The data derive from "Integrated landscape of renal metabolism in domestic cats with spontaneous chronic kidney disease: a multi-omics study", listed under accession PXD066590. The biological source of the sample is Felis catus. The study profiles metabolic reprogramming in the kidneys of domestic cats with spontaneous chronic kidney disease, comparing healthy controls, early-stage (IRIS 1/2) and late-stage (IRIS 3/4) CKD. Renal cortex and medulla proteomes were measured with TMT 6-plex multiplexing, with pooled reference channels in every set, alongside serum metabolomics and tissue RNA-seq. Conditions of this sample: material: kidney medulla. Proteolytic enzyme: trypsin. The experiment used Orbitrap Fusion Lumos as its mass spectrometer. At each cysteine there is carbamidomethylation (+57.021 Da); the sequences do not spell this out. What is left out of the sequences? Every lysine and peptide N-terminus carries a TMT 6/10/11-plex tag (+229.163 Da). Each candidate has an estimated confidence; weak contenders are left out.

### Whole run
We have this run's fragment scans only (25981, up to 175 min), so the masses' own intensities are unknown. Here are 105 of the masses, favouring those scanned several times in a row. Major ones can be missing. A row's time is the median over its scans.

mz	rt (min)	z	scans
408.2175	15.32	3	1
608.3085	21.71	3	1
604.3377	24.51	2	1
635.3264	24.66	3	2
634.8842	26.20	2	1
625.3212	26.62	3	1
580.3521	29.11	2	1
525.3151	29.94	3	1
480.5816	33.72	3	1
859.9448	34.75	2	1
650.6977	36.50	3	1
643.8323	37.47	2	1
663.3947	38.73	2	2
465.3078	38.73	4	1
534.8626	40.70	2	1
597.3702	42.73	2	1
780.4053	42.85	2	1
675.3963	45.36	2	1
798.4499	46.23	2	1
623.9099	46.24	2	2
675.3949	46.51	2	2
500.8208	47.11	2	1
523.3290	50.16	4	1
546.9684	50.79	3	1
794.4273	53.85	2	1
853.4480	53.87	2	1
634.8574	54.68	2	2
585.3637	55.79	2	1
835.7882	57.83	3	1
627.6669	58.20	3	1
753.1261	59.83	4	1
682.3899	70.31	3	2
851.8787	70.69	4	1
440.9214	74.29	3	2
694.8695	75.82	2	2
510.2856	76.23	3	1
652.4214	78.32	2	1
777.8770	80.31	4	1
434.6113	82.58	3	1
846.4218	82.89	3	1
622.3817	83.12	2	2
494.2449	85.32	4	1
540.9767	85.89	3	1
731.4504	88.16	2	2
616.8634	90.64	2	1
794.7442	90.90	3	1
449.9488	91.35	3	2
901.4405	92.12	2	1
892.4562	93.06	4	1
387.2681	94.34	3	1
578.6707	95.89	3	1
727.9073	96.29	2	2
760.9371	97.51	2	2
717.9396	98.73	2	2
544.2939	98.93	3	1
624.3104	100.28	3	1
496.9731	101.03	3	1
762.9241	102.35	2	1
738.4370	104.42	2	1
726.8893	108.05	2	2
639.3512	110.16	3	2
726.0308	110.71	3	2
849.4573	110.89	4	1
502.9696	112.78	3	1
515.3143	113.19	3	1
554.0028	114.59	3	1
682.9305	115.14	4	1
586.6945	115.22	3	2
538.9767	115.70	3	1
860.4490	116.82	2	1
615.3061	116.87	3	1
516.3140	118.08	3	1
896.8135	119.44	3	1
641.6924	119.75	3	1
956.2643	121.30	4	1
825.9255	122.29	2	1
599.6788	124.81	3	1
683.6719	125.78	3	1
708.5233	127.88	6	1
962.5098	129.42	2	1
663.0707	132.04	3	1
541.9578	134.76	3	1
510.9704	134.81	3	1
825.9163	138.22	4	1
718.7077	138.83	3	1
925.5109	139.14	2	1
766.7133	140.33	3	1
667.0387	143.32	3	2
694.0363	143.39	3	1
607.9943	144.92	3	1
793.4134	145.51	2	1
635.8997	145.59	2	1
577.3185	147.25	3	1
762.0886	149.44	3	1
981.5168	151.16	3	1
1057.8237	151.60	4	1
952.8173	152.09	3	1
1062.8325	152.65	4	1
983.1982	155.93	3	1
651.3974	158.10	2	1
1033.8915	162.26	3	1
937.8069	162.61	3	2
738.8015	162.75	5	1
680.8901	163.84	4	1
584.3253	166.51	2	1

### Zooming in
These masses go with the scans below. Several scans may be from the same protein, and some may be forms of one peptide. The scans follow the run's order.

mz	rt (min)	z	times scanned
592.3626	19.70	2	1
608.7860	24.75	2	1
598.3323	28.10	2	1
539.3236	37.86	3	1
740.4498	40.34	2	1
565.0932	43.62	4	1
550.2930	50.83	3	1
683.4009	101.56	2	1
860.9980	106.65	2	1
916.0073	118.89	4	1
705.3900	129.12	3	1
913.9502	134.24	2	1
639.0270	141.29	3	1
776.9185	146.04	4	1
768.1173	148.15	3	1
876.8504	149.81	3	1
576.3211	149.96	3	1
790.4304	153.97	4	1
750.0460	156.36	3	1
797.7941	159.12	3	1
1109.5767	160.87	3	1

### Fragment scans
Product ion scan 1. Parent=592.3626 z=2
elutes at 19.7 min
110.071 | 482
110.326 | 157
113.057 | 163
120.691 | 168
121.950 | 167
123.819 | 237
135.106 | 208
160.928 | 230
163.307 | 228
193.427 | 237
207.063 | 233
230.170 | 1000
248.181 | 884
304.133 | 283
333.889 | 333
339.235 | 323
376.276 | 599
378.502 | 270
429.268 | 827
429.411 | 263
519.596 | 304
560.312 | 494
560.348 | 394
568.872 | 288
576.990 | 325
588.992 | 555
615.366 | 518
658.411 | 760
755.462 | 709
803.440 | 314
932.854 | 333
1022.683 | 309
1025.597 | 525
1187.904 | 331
Possible identities:
* GAAPPGQK (prob. 90%)
Protein: Microtubule-associated protein (MAPT, A0ABI7XG37)
Identified fragments: 230.170 -> intact tag, 376.276 -> y1, 429.268 -> b3, 658.411 -> y4, 755.462 -> y5

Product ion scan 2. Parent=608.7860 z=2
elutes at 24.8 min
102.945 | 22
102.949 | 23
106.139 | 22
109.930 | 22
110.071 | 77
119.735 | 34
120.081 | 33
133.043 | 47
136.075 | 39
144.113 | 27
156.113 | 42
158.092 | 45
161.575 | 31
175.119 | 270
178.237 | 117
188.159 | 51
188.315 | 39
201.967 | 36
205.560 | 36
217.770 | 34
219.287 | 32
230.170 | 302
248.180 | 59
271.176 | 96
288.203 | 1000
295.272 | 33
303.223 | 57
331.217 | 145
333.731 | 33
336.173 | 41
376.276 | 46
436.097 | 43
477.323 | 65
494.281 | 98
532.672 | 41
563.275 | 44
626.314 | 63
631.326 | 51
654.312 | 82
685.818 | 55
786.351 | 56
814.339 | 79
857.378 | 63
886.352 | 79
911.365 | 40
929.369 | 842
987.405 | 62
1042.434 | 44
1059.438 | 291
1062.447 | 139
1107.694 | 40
Possible identities:
* TYCCDLR (prob. 99%)
Protein: Mitochondrial carrier 2 (MTCH2, A0ABI7YAP6)
Identified fragments: 133.043 -> Imm-C(cam), 136.075 -> Imm-Y, 158.092 -> y1-17, 175.119 -> y1, 230.170 -> intact tag, 271.176 -> y2-17, 288.203 -> y2, 303.223 -> a1, 331.217 -> b1, 436.097 -> CCD internal, 494.281 -> b2, 626.314 -> a3, 654.312 -> b3, 786.351 -> a4, 814.339 -> b4, 886.352 -> y6, 911.365 -> b5-18, 929.369 -> b5

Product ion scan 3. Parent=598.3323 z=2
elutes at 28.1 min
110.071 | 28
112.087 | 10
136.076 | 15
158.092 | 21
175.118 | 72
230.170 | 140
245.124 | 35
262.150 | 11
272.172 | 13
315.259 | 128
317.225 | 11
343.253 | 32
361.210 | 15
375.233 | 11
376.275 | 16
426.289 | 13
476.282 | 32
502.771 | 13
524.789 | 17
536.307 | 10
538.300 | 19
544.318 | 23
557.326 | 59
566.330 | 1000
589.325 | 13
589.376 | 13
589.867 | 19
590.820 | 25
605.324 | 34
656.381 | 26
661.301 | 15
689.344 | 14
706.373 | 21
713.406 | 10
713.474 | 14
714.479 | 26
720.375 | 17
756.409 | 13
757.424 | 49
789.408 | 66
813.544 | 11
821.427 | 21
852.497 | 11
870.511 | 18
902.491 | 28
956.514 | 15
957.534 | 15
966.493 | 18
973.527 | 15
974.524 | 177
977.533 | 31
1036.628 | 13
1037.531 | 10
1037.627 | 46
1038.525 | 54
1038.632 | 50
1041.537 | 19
Possible identities:
* IM[Oxidation]TETLSR (prob. 99%)
Protein: Aminotransferase class I/classII large domain-containing protein (AADAT, A0ABI7WUM6)
Identified fragments: 112.087 -> Imm-R-17, 158.092 -> y1-17, 175.118 -> y1, 230.170 -> intact tag, 245.124 -> y2-17, 262.150 -> y2, 315.259 -> a1, 343.253 -> b1, 375.233 -> y3, 426.289 -> b2-64, 476.282 -> y4, 566.330 -> p-64^2+, 589.325 -> p-18^2+, 605.324 -> y5, 656.381 -> b4-64, 689.344 -> y6-17, 706.373 -> y6, 720.375 -> b4, 757.424 -> b5-64, 789.408 -> y7-64, 821.427 -> b5, 870.511 -> b6-64

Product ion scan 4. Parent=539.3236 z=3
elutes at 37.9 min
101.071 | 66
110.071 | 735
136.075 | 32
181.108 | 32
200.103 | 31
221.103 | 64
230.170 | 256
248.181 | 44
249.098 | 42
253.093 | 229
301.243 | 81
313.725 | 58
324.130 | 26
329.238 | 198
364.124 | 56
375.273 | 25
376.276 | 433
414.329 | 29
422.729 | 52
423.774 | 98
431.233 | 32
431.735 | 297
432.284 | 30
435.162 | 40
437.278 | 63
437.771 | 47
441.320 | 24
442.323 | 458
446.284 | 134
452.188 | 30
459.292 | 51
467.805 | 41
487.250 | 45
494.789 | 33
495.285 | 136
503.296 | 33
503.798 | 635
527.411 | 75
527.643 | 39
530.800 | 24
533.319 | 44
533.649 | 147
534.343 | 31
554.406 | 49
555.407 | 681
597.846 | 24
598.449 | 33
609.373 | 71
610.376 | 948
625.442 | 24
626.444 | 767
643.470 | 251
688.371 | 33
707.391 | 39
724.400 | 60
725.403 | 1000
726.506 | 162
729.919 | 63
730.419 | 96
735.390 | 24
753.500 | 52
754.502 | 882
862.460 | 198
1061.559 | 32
Possible identities:
* VLIAQHDAYK (prob. 99%)
Protein: Electron transfer flavoprotein subunit alpha, mitochondrial (ETFA, A0ABI7Y222)
Identified fragments: 101.071 -> Imm-Q, 110.071 -> Imm-H, 136.075 -> Imm-Y, 200.103 -> AQ internal, 230.170 -> intact tag, 253.093 -> HD internal, 301.243 -> a1, 324.130 -> HDA internal, 329.238 -> b1, 376.276 -> y1, 414.329 -> a2, 422.729 -> y5-18^2+, 431.735 -> y5^2+, 437.278 -> b6-18^2+, 437.771 -> b6-17^2+, 442.323 -> b2, 446.284 -> b6^2+, 452.188 -> AQHD internal, 487.250 -> y6-17^2+, 494.789 -> b7-18^2+, 495.285 -> b7-17^2+, 503.798 -> b7^2+, 527.411 -> a3, 530.800 -> b8-17^2+, 533.319 -> p-18^3+, 533.649 -> p-17^3+, 555.407 -> b3, 598.449 -> a4, 610.376 -> y3, 626.444 -> b4, 707.391 -> y4-18, 725.403 -> y4, 726.506 -> a5, 754.502 -> b5, 862.460 -> y5, 1061.559 -> y7

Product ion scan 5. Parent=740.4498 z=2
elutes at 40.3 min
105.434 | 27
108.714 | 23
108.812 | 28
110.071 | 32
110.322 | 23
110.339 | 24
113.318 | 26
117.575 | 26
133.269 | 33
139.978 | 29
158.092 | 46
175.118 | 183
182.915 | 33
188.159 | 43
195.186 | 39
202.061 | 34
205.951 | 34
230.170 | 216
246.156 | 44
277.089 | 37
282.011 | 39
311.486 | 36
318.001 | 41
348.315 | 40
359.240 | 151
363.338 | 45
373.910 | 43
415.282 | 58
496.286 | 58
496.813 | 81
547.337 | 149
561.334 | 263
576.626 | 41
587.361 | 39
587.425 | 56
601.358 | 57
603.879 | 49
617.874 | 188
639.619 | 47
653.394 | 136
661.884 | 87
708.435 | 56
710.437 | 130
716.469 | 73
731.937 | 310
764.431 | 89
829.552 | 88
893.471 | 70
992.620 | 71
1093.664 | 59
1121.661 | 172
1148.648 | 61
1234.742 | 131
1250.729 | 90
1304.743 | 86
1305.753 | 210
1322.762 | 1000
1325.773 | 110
Possible identities:
* KEIYELAR (prob. 99%)
Protein: Aminotransferase class I/classII large domain-containing protein (AADAT, A0ABI7WUM6)
Identified fragments: 158.092 -> y1-17, 175.118 -> y1, 230.170 -> intact tag, 246.156 -> y2, 359.240 -> y3, 496.813 -> b4^2+, 561.334 -> b5^2+, 587.425 -> b1, 617.874 -> b6^2+, 653.394 -> b7^2+, 716.469 -> b2, 731.937 -> p-17^2+, 764.431 -> y6, 829.552 -> b3, 893.471 -> y7, 992.620 -> b4, 1093.664 -> a5, 1121.661 -> b5, 1234.742 -> b6

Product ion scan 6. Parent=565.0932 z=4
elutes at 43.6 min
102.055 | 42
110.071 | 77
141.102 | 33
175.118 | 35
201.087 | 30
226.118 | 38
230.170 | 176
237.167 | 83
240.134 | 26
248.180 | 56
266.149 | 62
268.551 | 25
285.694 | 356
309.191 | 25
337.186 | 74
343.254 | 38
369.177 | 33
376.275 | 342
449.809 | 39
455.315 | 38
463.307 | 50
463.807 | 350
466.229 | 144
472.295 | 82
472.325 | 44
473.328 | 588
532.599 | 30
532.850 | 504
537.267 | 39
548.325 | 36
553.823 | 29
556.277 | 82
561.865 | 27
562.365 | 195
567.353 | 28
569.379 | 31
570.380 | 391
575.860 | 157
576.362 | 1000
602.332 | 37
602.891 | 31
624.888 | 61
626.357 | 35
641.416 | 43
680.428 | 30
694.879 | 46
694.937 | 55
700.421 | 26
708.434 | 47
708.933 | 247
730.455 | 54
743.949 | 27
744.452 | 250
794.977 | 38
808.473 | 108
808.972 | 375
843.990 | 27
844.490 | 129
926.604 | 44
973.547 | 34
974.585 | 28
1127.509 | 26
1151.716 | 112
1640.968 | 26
Possible identities:
* LEPKPQPPAAEAPPK (prob. 99%)
Protein: Septin-type G domain-containing protein (SEPTIN9, A0ABI8A2E8)
Identified fragments: 102.055 -> Imm-E, 201.087 -> AE internal, 226.118 -> PQ internal, 230.170 -> intact tag, 237.167 -> y2^2+, 240.134 -> PAA internal, 266.149 -> PPA internal, 285.694 -> y3^2+, 337.186 -> PPAA internal, 343.254 -> b1, 369.177 -> PAAE internal, 376.275 -> y1, 455.315 -> y2-18, 463.807 -> b4^2+, 466.229 -> PPAAE internal, 472.295 -> b2, 473.328 -> y2, 537.267 -> PPAAEA internal, 553.823 -> y9^2+, 567.353 -> b6-18^2+, 570.380 -> y3, 576.362 -> b6^2+, 624.888 -> b7^2+, 641.416 -> y4, 680.428 -> PKPQ internal, 700.421 -> b9-17^2+, 708.933 -> b9^2+, 744.452 -> b10^2+, 808.972 -> b11^2+, 844.490 -> b12^2+, 926.604 -> b4, 1151.716 -> b6

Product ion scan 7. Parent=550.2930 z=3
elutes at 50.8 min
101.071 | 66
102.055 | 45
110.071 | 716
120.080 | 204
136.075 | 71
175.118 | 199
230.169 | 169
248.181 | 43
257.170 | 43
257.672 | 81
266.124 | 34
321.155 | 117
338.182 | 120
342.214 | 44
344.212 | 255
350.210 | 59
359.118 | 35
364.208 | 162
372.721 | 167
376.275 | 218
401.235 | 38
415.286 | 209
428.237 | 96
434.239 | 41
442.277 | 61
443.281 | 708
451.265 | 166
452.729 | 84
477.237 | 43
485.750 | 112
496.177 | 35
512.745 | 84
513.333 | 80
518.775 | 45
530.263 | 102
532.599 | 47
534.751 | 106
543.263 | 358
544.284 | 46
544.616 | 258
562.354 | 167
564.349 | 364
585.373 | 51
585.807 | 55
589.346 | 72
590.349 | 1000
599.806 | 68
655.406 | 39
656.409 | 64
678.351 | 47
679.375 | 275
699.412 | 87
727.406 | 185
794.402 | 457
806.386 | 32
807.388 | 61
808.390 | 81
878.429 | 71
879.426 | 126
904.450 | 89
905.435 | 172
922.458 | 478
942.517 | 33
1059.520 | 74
Possible identities:
* NVFHQDDIIYR (prob. 99%)
Protein: Cytochrome P450 family 4 subfamily A member 11 (CYP4A11, A0ABI7ZPL5)
Identified fragments: 101.071 -> Imm-Q, 110.071 -> Imm-H, 120.080 -> Imm-F, 136.075 -> Imm-Y, 175.118 -> y1, 230.169 -> intact tag, 266.124 -> HQ internal, 321.155 -> y2-17, 338.182 -> y2, 344.212 -> b1, 359.118 -> QDD internal, 364.208 -> b4^2+, 415.286 -> a2, 428.237 -> b5^2+, 434.239 -> y3-17, 443.281 -> b2, 451.265 -> y3, 452.729 -> y7-18^2+, 477.237 -> b6-17^2+, 485.750 -> b6^2+, 496.177 -> HQDD internal, 530.263 -> y8^2+, 534.751 -> b7-17^2+, 543.263 -> b7^2+, 544.284 -> p-18^3+, 544.616 -> p-17^3+, 562.354 -> a3, 564.349 -> y4, 590.349 -> b3, 599.806 -> b8^2+, 679.375 -> y5, 699.412 -> a4, 727.406 -> b4, 794.402 -> y6, 904.450 -> y7-18, 905.435 -> y7-17, 922.458 -> y7, 1059.520 -> y8

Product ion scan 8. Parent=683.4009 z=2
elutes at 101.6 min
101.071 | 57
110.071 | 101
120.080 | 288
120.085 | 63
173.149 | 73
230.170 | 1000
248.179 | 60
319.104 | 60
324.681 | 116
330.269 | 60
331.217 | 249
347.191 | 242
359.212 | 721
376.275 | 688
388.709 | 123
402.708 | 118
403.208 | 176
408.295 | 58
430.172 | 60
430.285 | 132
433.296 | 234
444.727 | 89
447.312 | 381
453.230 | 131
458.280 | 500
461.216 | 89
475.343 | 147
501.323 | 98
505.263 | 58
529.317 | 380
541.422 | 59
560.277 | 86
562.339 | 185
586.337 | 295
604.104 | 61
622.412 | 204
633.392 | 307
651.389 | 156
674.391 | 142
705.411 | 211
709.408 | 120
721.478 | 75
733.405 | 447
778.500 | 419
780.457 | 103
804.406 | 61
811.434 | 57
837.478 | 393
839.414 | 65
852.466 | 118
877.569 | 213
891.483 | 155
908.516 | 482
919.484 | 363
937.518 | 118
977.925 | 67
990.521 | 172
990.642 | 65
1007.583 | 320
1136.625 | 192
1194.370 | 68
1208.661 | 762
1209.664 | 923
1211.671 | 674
Possible identities:
* EVAGFWAK (prob. 99%)
Protein: MD-2-related lipid-recognition domain-containing protein (GM2A, A0ABI7ZVF6)
Identified fragments: 120.080 -> Imm-F, 230.170 -> intact tag, 331.217 -> a1, 359.212 -> b1, 376.275 -> y1, 430.285 -> a2, 447.312 -> y2, 458.280 -> b2, 501.323 -> a3, 529.317 -> b3, 586.337 -> b4, 633.392 -> y3, 674.391 -> p-18^2+, 705.411 -> a5, 733.405 -> b5, 780.457 -> y4, 837.478 -> y5, 891.483 -> y6-17, 908.516 -> y6, 919.484 -> b6, 990.521 -> b7, 1007.583 -> y7

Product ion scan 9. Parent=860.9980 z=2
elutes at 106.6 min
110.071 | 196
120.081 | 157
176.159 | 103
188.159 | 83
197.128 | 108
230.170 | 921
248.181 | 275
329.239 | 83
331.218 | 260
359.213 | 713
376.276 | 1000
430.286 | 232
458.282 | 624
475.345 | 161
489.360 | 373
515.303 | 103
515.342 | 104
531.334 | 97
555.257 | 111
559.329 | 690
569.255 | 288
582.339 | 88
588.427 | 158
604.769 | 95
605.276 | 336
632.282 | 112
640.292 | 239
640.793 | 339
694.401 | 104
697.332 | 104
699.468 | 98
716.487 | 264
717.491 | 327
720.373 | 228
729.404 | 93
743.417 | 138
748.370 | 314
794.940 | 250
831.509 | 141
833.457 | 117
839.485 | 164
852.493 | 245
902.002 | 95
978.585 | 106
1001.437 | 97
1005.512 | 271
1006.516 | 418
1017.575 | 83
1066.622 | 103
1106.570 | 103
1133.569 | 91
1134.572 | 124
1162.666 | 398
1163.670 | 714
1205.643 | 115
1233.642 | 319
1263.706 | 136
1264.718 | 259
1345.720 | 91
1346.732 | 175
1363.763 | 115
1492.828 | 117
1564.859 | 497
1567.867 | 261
Possible identities:
* EVTPSFDQVIK (prob. 99%)
Protein: Mitochondrial carrier 2 (MTCH2, A0ABI7YAP6)
Identified fragments: 120.081 -> Imm-F, 230.170 -> intact tag, 331.218 -> a1, 359.213 -> b1, 376.276 -> y1, 430.286 -> a2, 458.282 -> b2, 489.360 -> y2, 531.334 -> a3, 559.329 -> b3, 588.427 -> y3, 716.487 -> y4, 743.417 -> b5, 831.509 -> y5, 852.493 -> p-17^2+, 978.585 -> y6, 1005.512 -> b7, 1133.569 -> b8, 1134.572 -> b8 M+1, 1162.666 -> y8, 1263.706 -> y9, 1345.720 -> b10

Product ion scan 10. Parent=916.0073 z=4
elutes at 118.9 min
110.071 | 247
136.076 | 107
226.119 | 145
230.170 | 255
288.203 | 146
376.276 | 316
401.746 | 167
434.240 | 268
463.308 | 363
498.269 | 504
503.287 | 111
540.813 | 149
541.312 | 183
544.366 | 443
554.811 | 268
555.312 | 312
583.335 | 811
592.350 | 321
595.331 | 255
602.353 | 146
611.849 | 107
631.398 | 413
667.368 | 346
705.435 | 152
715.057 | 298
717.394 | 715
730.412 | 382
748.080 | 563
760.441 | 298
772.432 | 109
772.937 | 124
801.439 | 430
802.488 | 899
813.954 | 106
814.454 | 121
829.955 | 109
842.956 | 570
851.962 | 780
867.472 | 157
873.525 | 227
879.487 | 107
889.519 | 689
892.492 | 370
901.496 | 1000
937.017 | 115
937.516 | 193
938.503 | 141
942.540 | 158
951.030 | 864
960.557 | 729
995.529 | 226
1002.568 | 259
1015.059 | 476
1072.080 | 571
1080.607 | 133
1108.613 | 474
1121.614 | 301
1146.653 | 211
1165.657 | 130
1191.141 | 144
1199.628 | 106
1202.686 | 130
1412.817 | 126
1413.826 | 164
Possible identities:
* TGQEYKPGNPATVVQNVSSVSVASPLESK (prob. 99%)
Protein: Glutamate--tRNA ligase (EPRS1, A0ABI7W2Q3)
Identified fragments: 136.076 -> Imm-Y, 230.170 -> intact tag, 376.276 -> y1, 401.746 -> y5^2+, 463.308 -> y2, 583.335 -> b6^2+, 592.350 -> y3, 705.435 -> y4, 717.394 -> b9^2+, 801.439 -> b11^2+, 802.488 -> y5, 842.956 -> b12-18^2+, 851.962 -> b12^2+, 889.519 -> y6, 892.492 -> b13-18^2+, 901.496 -> b13^2+, 942.540 -> y7-18, 951.030 -> b14^2+, 960.557 -> y7, 1015.059 -> b15^2+, 1072.080 -> b16^2+, 1121.614 -> b17^2+, 1146.653 -> y9, 1165.657 -> b6, 1191.141 -> y22-18^2+

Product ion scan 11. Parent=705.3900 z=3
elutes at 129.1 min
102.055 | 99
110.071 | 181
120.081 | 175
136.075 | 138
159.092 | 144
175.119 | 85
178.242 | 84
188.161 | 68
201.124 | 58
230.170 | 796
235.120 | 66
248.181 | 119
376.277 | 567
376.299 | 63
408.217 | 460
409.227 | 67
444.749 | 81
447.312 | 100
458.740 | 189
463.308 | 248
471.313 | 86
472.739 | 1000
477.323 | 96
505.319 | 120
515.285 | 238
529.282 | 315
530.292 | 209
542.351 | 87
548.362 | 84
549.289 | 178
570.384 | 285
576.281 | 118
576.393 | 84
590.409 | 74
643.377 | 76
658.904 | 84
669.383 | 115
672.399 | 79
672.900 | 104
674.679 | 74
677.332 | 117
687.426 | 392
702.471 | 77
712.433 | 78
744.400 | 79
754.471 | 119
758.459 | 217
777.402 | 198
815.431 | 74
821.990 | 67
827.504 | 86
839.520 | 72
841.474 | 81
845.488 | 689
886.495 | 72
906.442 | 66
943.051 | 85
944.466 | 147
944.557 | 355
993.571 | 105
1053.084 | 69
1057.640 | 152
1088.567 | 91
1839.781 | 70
Possible identities:
* YHIGDEILVSGGIGSLVR (prob. 90%)
Protein: Transforming growth factor-beta-induced protein ig-h3 (TGFBI, A0ABI7XVU6)
Identified fragments: 102.055 -> Imm-E, 110.071 -> Imm-H, 136.075 -> Imm-Y, 175.119 -> y1, 230.170 -> intact tag, 408.217 -> b5^2+, 472.739 -> b6^2+, 529.282 -> b7^2+, 530.292 -> b2, 643.377 -> b3, 758.459 -> y8, 815.431 -> b5, 845.488 -> y9, 944.466 -> b6, 944.557 -> y10, 1057.640 -> y11

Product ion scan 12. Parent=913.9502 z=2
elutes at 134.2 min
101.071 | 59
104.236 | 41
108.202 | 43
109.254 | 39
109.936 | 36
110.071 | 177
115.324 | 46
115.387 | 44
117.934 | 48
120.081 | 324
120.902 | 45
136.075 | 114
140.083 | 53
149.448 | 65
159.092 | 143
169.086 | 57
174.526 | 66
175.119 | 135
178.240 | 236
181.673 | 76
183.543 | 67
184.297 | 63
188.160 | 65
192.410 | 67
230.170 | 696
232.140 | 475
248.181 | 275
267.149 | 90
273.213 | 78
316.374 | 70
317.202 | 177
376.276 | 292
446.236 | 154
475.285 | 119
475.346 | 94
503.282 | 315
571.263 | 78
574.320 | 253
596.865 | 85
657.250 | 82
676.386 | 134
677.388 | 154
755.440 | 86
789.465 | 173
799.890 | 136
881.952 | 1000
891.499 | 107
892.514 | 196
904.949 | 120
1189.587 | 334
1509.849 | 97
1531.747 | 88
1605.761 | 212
Possible identities:
* SWAPTFLSM[Oxidation]DVDGR (prob. 90%)
Protein: Aminotransferase class I/classII large domain-containing protein (AADAT, A0ABI7WUM6)
Identified fragments: 120.081 -> Imm-F, 159.092 -> Imm-W, 175.119 -> y1, 230.170 -> intact tag, 232.140 -> y2, 317.202 -> b1, 446.236 -> y4, 475.285 -> a2, 503.282 -> b2, 574.320 -> b3, 881.952 -> p-64^2+, 904.949 -> p-18^2+, 1189.587 -> y11-64

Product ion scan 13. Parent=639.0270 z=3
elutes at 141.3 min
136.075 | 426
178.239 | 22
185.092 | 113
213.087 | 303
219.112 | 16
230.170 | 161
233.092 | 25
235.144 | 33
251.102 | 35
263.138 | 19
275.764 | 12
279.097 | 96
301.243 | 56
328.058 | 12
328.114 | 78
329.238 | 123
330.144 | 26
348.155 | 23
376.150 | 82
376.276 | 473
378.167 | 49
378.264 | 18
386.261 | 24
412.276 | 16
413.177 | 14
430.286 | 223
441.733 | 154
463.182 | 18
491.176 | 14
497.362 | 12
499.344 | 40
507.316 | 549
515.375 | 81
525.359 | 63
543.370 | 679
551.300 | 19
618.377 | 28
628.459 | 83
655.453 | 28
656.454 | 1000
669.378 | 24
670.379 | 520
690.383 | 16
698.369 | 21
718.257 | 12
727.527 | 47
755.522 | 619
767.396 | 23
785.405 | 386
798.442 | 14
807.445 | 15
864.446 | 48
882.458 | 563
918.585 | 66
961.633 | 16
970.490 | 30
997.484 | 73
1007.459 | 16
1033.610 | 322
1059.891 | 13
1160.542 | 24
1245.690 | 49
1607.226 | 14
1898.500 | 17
Possible identities:
* VTLIVYDPDYMK (prob. 99%)
Protein: Cytochrome P450 family 4 subfamily A member 11 (CYP4A11, A0ABI7ZPL5)
Identified fragments: 136.075 -> Imm-Y, 185.092 -> DP-28 internal, 213.087 -> DP internal, 230.170 -> intact tag, 235.144 -> VY-28 internal, 251.102 -> YD-28 internal, 263.138 -> VY internal, 279.097 -> YD internal, 301.243 -> a1, 328.114 -> DPD internal, 329.238 -> b1, 376.150 -> YDP internal, 376.276 -> y1, 378.167 -> VYD internal, 412.276 -> b2-18, 430.286 -> b2, 441.733 -> y5^2+, 491.176 -> YDPD internal, 507.316 -> y2, 515.375 -> a3, 525.359 -> b3-18, 543.370 -> b3, 628.459 -> a4, 656.454 -> b4, 670.379 -> y3, 727.527 -> a5, 755.522 -> b5, 767.396 -> y4-18, 785.405 -> y4, 864.446 -> y5-18, 882.458 -> y5, 918.585 -> b6, 997.484 -> y6, 1033.610 -> b7, 1160.542 -> y7, 1245.690 -> b9

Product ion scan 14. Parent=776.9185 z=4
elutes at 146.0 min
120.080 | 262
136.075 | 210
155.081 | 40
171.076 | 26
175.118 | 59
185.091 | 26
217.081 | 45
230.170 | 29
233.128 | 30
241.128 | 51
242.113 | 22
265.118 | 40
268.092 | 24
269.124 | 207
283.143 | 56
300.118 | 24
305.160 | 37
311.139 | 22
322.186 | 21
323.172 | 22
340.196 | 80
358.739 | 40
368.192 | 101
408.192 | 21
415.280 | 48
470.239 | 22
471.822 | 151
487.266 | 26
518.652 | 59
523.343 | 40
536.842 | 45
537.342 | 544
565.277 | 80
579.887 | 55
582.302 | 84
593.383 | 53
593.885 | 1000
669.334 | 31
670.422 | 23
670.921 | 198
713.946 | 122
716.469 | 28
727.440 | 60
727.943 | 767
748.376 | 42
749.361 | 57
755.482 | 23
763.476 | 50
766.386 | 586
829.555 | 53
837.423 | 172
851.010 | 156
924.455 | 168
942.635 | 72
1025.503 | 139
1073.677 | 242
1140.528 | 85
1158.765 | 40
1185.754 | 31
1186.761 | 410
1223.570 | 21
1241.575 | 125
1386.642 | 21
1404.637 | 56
Possible identities:
* KEILMIPGNVFYTDTSAPSPYFR (prob. 99%)
Protein: Aminotransferase class I/classII large domain-containing protein (AADAT, A0ABI7WUM6)
Identified fragments: 120.080 -> Imm-F, 136.075 -> Imm-Y, 155.081 -> PG internal, 175.118 -> y1, 185.091 -> PS internal, 217.081 -> TD internal, 230.170 -> intact tag, 265.118 -> YT internal, 269.124 -> PGN internal, 283.143 -> y4-17^2+, 305.160 -> y2-17, 311.139 -> FY internal, 322.186 -> y2, 358.739 -> b2^2+, 368.192 -> PGNV internal, 408.192 -> PYF internal, 415.280 -> b3^2+, 471.822 -> b4^2+, 537.342 -> b5^2+, 565.277 -> y4-17, 582.302 -> y4, 593.885 -> b6^2+, 669.334 -> y5, 670.921 -> b8^2+, 716.469 -> b2, 727.943 -> b9^2+, 748.376 -> y6-18, 749.361 -> y6-17, 766.386 -> y6, 829.555 -> b3, 837.423 -> y7, 851.010 -> b11^2+, 924.455 -> y8, 942.635 -> b4, 1025.503 -> y9, 1073.677 -> b5, 1140.528 -> y10, 1158.765 -> a6, 1186.761 -> b6, 1223.570 -> y11-18, 1241.575 -> y11, 1404.637 -> y12

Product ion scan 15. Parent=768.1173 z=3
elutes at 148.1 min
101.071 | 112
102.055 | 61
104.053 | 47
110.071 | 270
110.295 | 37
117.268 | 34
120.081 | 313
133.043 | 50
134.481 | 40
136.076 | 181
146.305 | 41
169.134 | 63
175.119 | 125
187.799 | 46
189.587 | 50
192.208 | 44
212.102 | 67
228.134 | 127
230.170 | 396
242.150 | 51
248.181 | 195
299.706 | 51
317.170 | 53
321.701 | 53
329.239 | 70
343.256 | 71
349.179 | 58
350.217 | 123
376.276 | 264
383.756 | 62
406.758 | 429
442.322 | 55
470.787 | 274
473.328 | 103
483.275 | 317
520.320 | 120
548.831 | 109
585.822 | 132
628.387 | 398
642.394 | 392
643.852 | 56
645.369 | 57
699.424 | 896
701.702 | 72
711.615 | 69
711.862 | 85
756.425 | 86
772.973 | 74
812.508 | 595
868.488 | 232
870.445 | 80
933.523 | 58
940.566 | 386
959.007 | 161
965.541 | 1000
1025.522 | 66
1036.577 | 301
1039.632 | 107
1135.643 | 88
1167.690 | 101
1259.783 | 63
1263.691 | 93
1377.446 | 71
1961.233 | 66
Possible identities:
* VLADALQVGAVAPPEPGLSLR (prob. 99%)
Protein: Prostaglandin F2 receptor inhibitor (PTGFRN, A0ABI7YV19)
Identified fragments: 101.071 -> Imm-Q, 102.055 -> Imm-E, 175.119 -> y1, 228.134 -> QV internal, 230.170 -> intact tag, 242.150 -> LQ internal, 321.701 -> y6^2+, 329.239 -> b1, 442.322 -> b2, 483.275 -> y9^2+, 628.387 -> b4, 642.394 -> y6, 699.424 -> b5, 812.508 -> b6, 868.488 -> y8, 940.566 -> b7, 965.541 -> y9, 1036.577 -> y10, 1039.632 -> b8, 1135.643 -> y11, 1167.690 -> b10

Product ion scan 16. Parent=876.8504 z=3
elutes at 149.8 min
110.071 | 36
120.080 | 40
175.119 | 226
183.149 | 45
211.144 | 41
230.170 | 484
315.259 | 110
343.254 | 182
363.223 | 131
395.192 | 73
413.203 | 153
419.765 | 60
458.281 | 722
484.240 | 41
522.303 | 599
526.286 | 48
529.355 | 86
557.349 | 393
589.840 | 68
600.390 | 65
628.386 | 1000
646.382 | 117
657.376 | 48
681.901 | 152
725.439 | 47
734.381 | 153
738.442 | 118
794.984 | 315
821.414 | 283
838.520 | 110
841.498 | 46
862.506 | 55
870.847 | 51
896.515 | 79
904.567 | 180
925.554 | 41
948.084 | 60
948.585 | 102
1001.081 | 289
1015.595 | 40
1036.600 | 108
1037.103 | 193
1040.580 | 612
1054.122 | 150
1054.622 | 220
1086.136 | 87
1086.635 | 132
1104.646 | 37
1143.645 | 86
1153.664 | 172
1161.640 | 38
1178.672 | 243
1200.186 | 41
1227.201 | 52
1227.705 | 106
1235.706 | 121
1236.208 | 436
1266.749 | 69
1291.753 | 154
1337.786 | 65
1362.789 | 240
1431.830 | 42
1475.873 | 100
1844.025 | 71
Possible identities:
* LDVAPISDIIAIKSPDTFVR (prob. 99%)
Protein: Electron transfer flavoprotein subunit alpha, mitochondrial (ETFA, A0ABI7Y222)
Identified fragments: 120.080 -> Imm-F, 175.119 -> y1, 183.149 -> PI-28 internal, 211.144 -> PI internal, 230.170 -> intact tag, 315.259 -> a1, 343.254 -> b1, 413.203 -> PISD internal, 458.281 -> b2, 522.303 -> y4, 526.286 -> PISDI internal, 529.355 -> a3, 557.349 -> b3, 589.840 -> y8^2+, 600.390 -> a4, 628.386 -> b4, 646.382 -> y9^2+, 657.376 -> KSPD internal, 681.901 -> y10^2+, 725.439 -> b5, 734.381 -> y6, 738.442 -> y11^2+, 794.984 -> y12^2+, 821.414 -> y7, 838.520 -> b6, 870.847 -> p-18^3+, 904.567 -> b13^2+, 925.554 -> b7, 948.084 -> b14^2+, 948.585 -> b14^2+ M+1, 1001.081 -> y16^2+, 1036.600 -> y17^2+, 1037.103 -> y17^2+ M+1, 1040.580 -> b8, 1054.122 -> b16^2+, 1054.622 -> b16^2+ M+1, 1086.136 -> y18^2+, 1086.635 -> y18^2+ M+1, 1104.646 -> b17^2+, 1143.645 -> y19^2+, 1153.664 -> b9, 1161.640 -> y8-17, 1178.672 -> y8, 1227.705 -> b19^2+, 1266.749 -> b10, 1291.753 -> y9, 1337.786 -> b11, 1362.789 -> y10, 1475.873 -> y11

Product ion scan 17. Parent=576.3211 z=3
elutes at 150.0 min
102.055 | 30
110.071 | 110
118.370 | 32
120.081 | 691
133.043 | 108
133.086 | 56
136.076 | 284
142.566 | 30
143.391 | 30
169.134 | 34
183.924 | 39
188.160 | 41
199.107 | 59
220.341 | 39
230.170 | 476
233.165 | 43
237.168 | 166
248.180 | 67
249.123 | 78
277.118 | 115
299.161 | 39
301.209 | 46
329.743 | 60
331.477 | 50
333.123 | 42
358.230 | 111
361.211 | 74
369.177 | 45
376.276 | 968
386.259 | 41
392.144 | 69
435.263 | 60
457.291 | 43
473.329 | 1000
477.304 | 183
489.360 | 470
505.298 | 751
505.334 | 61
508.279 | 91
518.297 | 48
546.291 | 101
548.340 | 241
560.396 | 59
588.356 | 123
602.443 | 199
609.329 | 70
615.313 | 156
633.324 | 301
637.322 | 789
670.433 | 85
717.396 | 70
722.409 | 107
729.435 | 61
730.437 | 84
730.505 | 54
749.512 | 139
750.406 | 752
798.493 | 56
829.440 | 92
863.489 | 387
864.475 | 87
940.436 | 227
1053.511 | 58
Possible identities:
* MFEIIFEDPK (prob. 99%)
Protein: Glutamate--tRNA ligase (EPRS1, A0ABI7W2Q3)
Identified fragments: 102.055 -> Imm-E, 120.081 -> Imm-F, 230.170 -> intact tag, 237.168 -> y2^2+, 249.123 -> FE-28 internal, 277.118 -> FE internal, 361.211 -> b1, 376.276 -> y1, 392.144 -> FED internal, 473.329 -> y2, 508.279 -> b2, 588.356 -> y3, 609.329 -> a3, 637.322 -> b3, 717.396 -> y4, 722.409 -> a4, 750.406 -> b4, 863.489 -> b5

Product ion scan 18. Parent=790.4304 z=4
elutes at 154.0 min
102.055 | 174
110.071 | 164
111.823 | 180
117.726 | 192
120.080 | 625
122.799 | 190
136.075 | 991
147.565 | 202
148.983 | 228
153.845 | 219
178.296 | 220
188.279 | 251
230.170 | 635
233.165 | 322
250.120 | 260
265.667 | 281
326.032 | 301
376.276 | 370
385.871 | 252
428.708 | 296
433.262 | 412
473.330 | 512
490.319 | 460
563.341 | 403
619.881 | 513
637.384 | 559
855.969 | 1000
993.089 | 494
Possible identities:
* KYDFLIIEDDPYYFLQFNK (prob. 90%)
Protein: Aminotransferase class I/classII large domain-containing protein (AADAT, A0ABI7WUM6)
Identified fragments: 102.055 -> Imm-E, 120.080 -> Imm-F, 136.075 -> Imm-Y, 230.170 -> intact tag, 376.276 -> y1, 433.262 -> b3^2+, 490.319 -> y2, 563.341 -> b5^2+, 619.881 -> b6^2+, 637.384 -> y3, 855.969 -> b10^2+

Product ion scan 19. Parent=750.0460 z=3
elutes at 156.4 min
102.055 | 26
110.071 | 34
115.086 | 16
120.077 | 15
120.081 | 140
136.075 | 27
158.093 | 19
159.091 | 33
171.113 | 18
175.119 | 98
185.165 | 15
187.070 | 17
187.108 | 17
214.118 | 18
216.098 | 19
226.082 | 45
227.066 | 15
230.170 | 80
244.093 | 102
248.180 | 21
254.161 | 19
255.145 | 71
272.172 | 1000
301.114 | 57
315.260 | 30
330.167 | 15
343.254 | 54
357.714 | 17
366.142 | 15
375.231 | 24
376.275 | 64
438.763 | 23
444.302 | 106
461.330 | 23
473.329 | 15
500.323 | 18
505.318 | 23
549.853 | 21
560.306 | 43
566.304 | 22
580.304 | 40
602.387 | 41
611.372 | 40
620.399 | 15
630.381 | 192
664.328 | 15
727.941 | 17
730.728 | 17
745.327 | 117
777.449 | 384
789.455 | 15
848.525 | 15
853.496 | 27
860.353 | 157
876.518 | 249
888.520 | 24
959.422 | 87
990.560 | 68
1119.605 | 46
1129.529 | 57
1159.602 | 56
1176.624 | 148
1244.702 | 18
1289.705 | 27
Possible identities:
* LTWFVNEGLVDGWDDPR (prob. 99%)
Protein: Glutamate--tRNA ligase (EPRS1, A0ABI7W2Q3)
Identified fragments: 102.055 -> Imm-E, 120.081 -> Imm-F, 158.093 -> y1-17, 159.091 -> Imm-W, 171.113 -> GL internal, 175.119 -> y1, 187.070 -> EG internal, 214.118 -> VN internal, 216.098 -> NE-28 internal, 226.082 -> NE-18 internal, 230.170 -> intact tag, 244.093 -> NE internal, 254.161 -> y2-18, 255.145 -> y2-17, 272.172 -> y2, 301.114 -> NEG internal, 315.260 -> a1, 343.254 -> b1, 444.302 -> b2, 602.387 -> a3, 630.381 -> b3, 745.327 -> y6, 777.449 -> b4, 848.525 -> a5, 860.353 -> y7, 876.518 -> b5, 959.422 -> y8, 990.560 -> b6, 1119.605 -> b7, 1129.529 -> y10, 1159.602 -> b8-17, 1176.624 -> b8, 1289.705 -> b9

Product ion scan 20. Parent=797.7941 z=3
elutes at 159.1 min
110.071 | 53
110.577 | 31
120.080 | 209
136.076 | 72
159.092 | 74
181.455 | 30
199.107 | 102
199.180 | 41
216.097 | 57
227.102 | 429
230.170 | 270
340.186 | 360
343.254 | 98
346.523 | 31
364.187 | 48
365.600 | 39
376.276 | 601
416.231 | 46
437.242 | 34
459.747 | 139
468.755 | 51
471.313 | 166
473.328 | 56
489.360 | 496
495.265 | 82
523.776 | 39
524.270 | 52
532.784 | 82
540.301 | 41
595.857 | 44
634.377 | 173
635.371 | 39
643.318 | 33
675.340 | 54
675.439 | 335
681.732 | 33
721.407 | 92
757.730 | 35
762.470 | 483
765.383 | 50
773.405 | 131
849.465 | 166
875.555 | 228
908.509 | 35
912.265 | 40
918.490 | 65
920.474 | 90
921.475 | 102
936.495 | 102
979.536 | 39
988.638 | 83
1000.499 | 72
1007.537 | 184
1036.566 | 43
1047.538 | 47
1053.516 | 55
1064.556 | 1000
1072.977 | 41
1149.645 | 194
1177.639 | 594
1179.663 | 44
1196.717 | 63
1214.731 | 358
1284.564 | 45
Possible identities:
* LQYSQSAGIPELLSWLK (prob. 99%)
Protein: Aminotransferase class I/classII large domain-containing protein (AADAT, A0ABI7WUM6)
Identified fragments: 136.076 -> Imm-Y, 159.092 -> Imm-W, 199.107 -> PE-28 internal, 216.097 -> SQ internal, 227.102 -> PE internal, 230.170 -> intact tag, 340.186 -> IPE internal, 343.254 -> b1, 376.276 -> y1, 471.313 -> b2, 489.360 -> y2, 540.301 -> PELLS internal, 634.377 -> b3, 675.439 -> y3, 721.407 -> b4, 762.470 -> y4, 849.465 -> b5, 875.555 -> y5, 908.509 -> a6, 918.490 -> b6-18, 936.495 -> b6, 979.536 -> a7, 988.638 -> y6, 1007.537 -> b7, 1036.566 -> a8, 1047.538 -> b8-17, 1064.556 -> b8, 1149.645 -> a9, 1177.639 -> b9, 1196.717 -> y8-18, 1214.731 -> y8

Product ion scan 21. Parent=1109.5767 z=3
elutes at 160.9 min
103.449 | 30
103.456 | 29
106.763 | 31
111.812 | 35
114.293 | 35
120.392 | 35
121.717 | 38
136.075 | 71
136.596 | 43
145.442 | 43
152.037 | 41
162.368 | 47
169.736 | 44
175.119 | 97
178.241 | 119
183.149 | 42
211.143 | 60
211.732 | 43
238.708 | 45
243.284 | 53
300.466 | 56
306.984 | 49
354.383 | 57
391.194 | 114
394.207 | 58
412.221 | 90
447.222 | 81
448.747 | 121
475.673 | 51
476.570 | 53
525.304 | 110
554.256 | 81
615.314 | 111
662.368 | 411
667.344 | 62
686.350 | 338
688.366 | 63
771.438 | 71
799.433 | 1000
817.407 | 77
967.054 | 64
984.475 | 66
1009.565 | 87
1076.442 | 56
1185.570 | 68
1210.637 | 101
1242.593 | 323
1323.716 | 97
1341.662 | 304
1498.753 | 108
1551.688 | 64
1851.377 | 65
Possible identities:
* GCPAALPLSNLYETLGVVGSTTTQLYTDR (prob. 99%)
Protein: Transforming growth factor-beta-induced protein ig-h3 (TGFBI, A0ABI7XVU6)
Identified fragments: 136.075 -> Imm-Y, 175.119 -> y1, 183.149 -> LP-28 internal, 211.143 -> LP internal, 391.194 -> y3, 412.221 -> PLSN internal, 447.222 -> b2, 525.304 -> PLSNL internal, 554.256 -> y4, 615.314 -> b4, 667.344 -> y5, 686.350 -> b5, 688.366 -> PLSNLY internal, 771.438 -> a6, 799.433 -> b6, 1009.565 -> b8, 1185.570 -> y10, 1210.637 -> b10, 1242.593 -> y11, 1323.716 -> b11, 1341.662 -> y12

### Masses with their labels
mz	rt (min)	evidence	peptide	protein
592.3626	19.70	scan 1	GAAPPGQK	MAPT
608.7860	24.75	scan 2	TYCCDLR	MTCH2
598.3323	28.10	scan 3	IM[Oxidation]TETLSR	AADAT
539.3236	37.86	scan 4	VLIAQHDAYK	ETFA
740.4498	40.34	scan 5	KEIYELAR	AADAT
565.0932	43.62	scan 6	LEPKPQPPAAEAPPK	SEPTIN9
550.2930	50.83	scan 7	NVFHQDDIIYR	CYP4A11
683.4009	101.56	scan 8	EVAGFWAK	GM2A
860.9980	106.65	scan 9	EVTPSFDQVIK	MTCH2
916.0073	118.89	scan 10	TGQEYKPGNPATVVQNVSSVSVASPLESK	EPRS1
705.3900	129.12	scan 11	YHIGDEILVSGGIGSLVR	TGFBI
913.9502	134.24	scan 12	SWAPTFLSM[Oxidation]DVDGR	AADAT
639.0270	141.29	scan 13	VTLIVYDPDYMK	CYP4A11
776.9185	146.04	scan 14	KEILMIPGNVFYTDTSAPSPYFR	AADAT
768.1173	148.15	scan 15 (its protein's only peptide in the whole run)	VLADALQVGAVAPPEPGLSLR	PTGFRN (rests on one peptide)
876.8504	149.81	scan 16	LDVAPISDIIAIKSPDTFVR	ETFA
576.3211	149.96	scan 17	MFEIIFEDPK	EPRS1
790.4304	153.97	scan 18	KYDFLIIEDDPYYFLQFNK	AADAT
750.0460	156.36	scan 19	LTWFVNEGLVDGWDDPR	EPRS1
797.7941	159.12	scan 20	LQYSQSAGIPELLSWLK	AADAT
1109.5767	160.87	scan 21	GCPAALPLSNLYETLGVVGSTTTQLYTDR	TGFBI

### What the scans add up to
- Scans 2 and 9: 2 peptides of Mitochondrial carrier 2 (MTCH2, A0ABI7YAP6). These scans cover residues 112-122 and 294-300 of its 303 residues.
- Scans 3, 5, 12, 14, 18 and 20: 6 peptides of Aminotransferase class I/classII large domain-containing protein (AADAT, A0ABI7WUM6). These scans cover residues 21-28, 72-88, 214-254 and 377-399 of its 425 residues.
- Scans 4 and 16: 2 peptides of Electron transfer flavoprotein subunit alpha, mitochondrial (ETFA, A0ABI7Y222). These scans cover residues 161-170 and 212-231 of its 418 residues.
- Scans 7 and 13: 2 peptides of Cytochrome P450 family 4 subfamily A member 11 (CYP4A11, A0ABI7ZPL5). These scans cover residues 95-106 and 234-244 of its 510 residues.
- Scans 10, 17 and 19: 3 peptides of Glutamate--tRNA ligase (EPRS1, A0ABI7W2Q3). These scans cover residues 438-454, 802-830 and 1257-1266 of its 1576 residues.
- Scans 11 and 21: 2 peptides of Transforming growth factor-beta-induced protein ig-h3 (TGFBI, A0ABI7XVU6). These scans cover residues 96-124 and 571-588 of its 687 residues.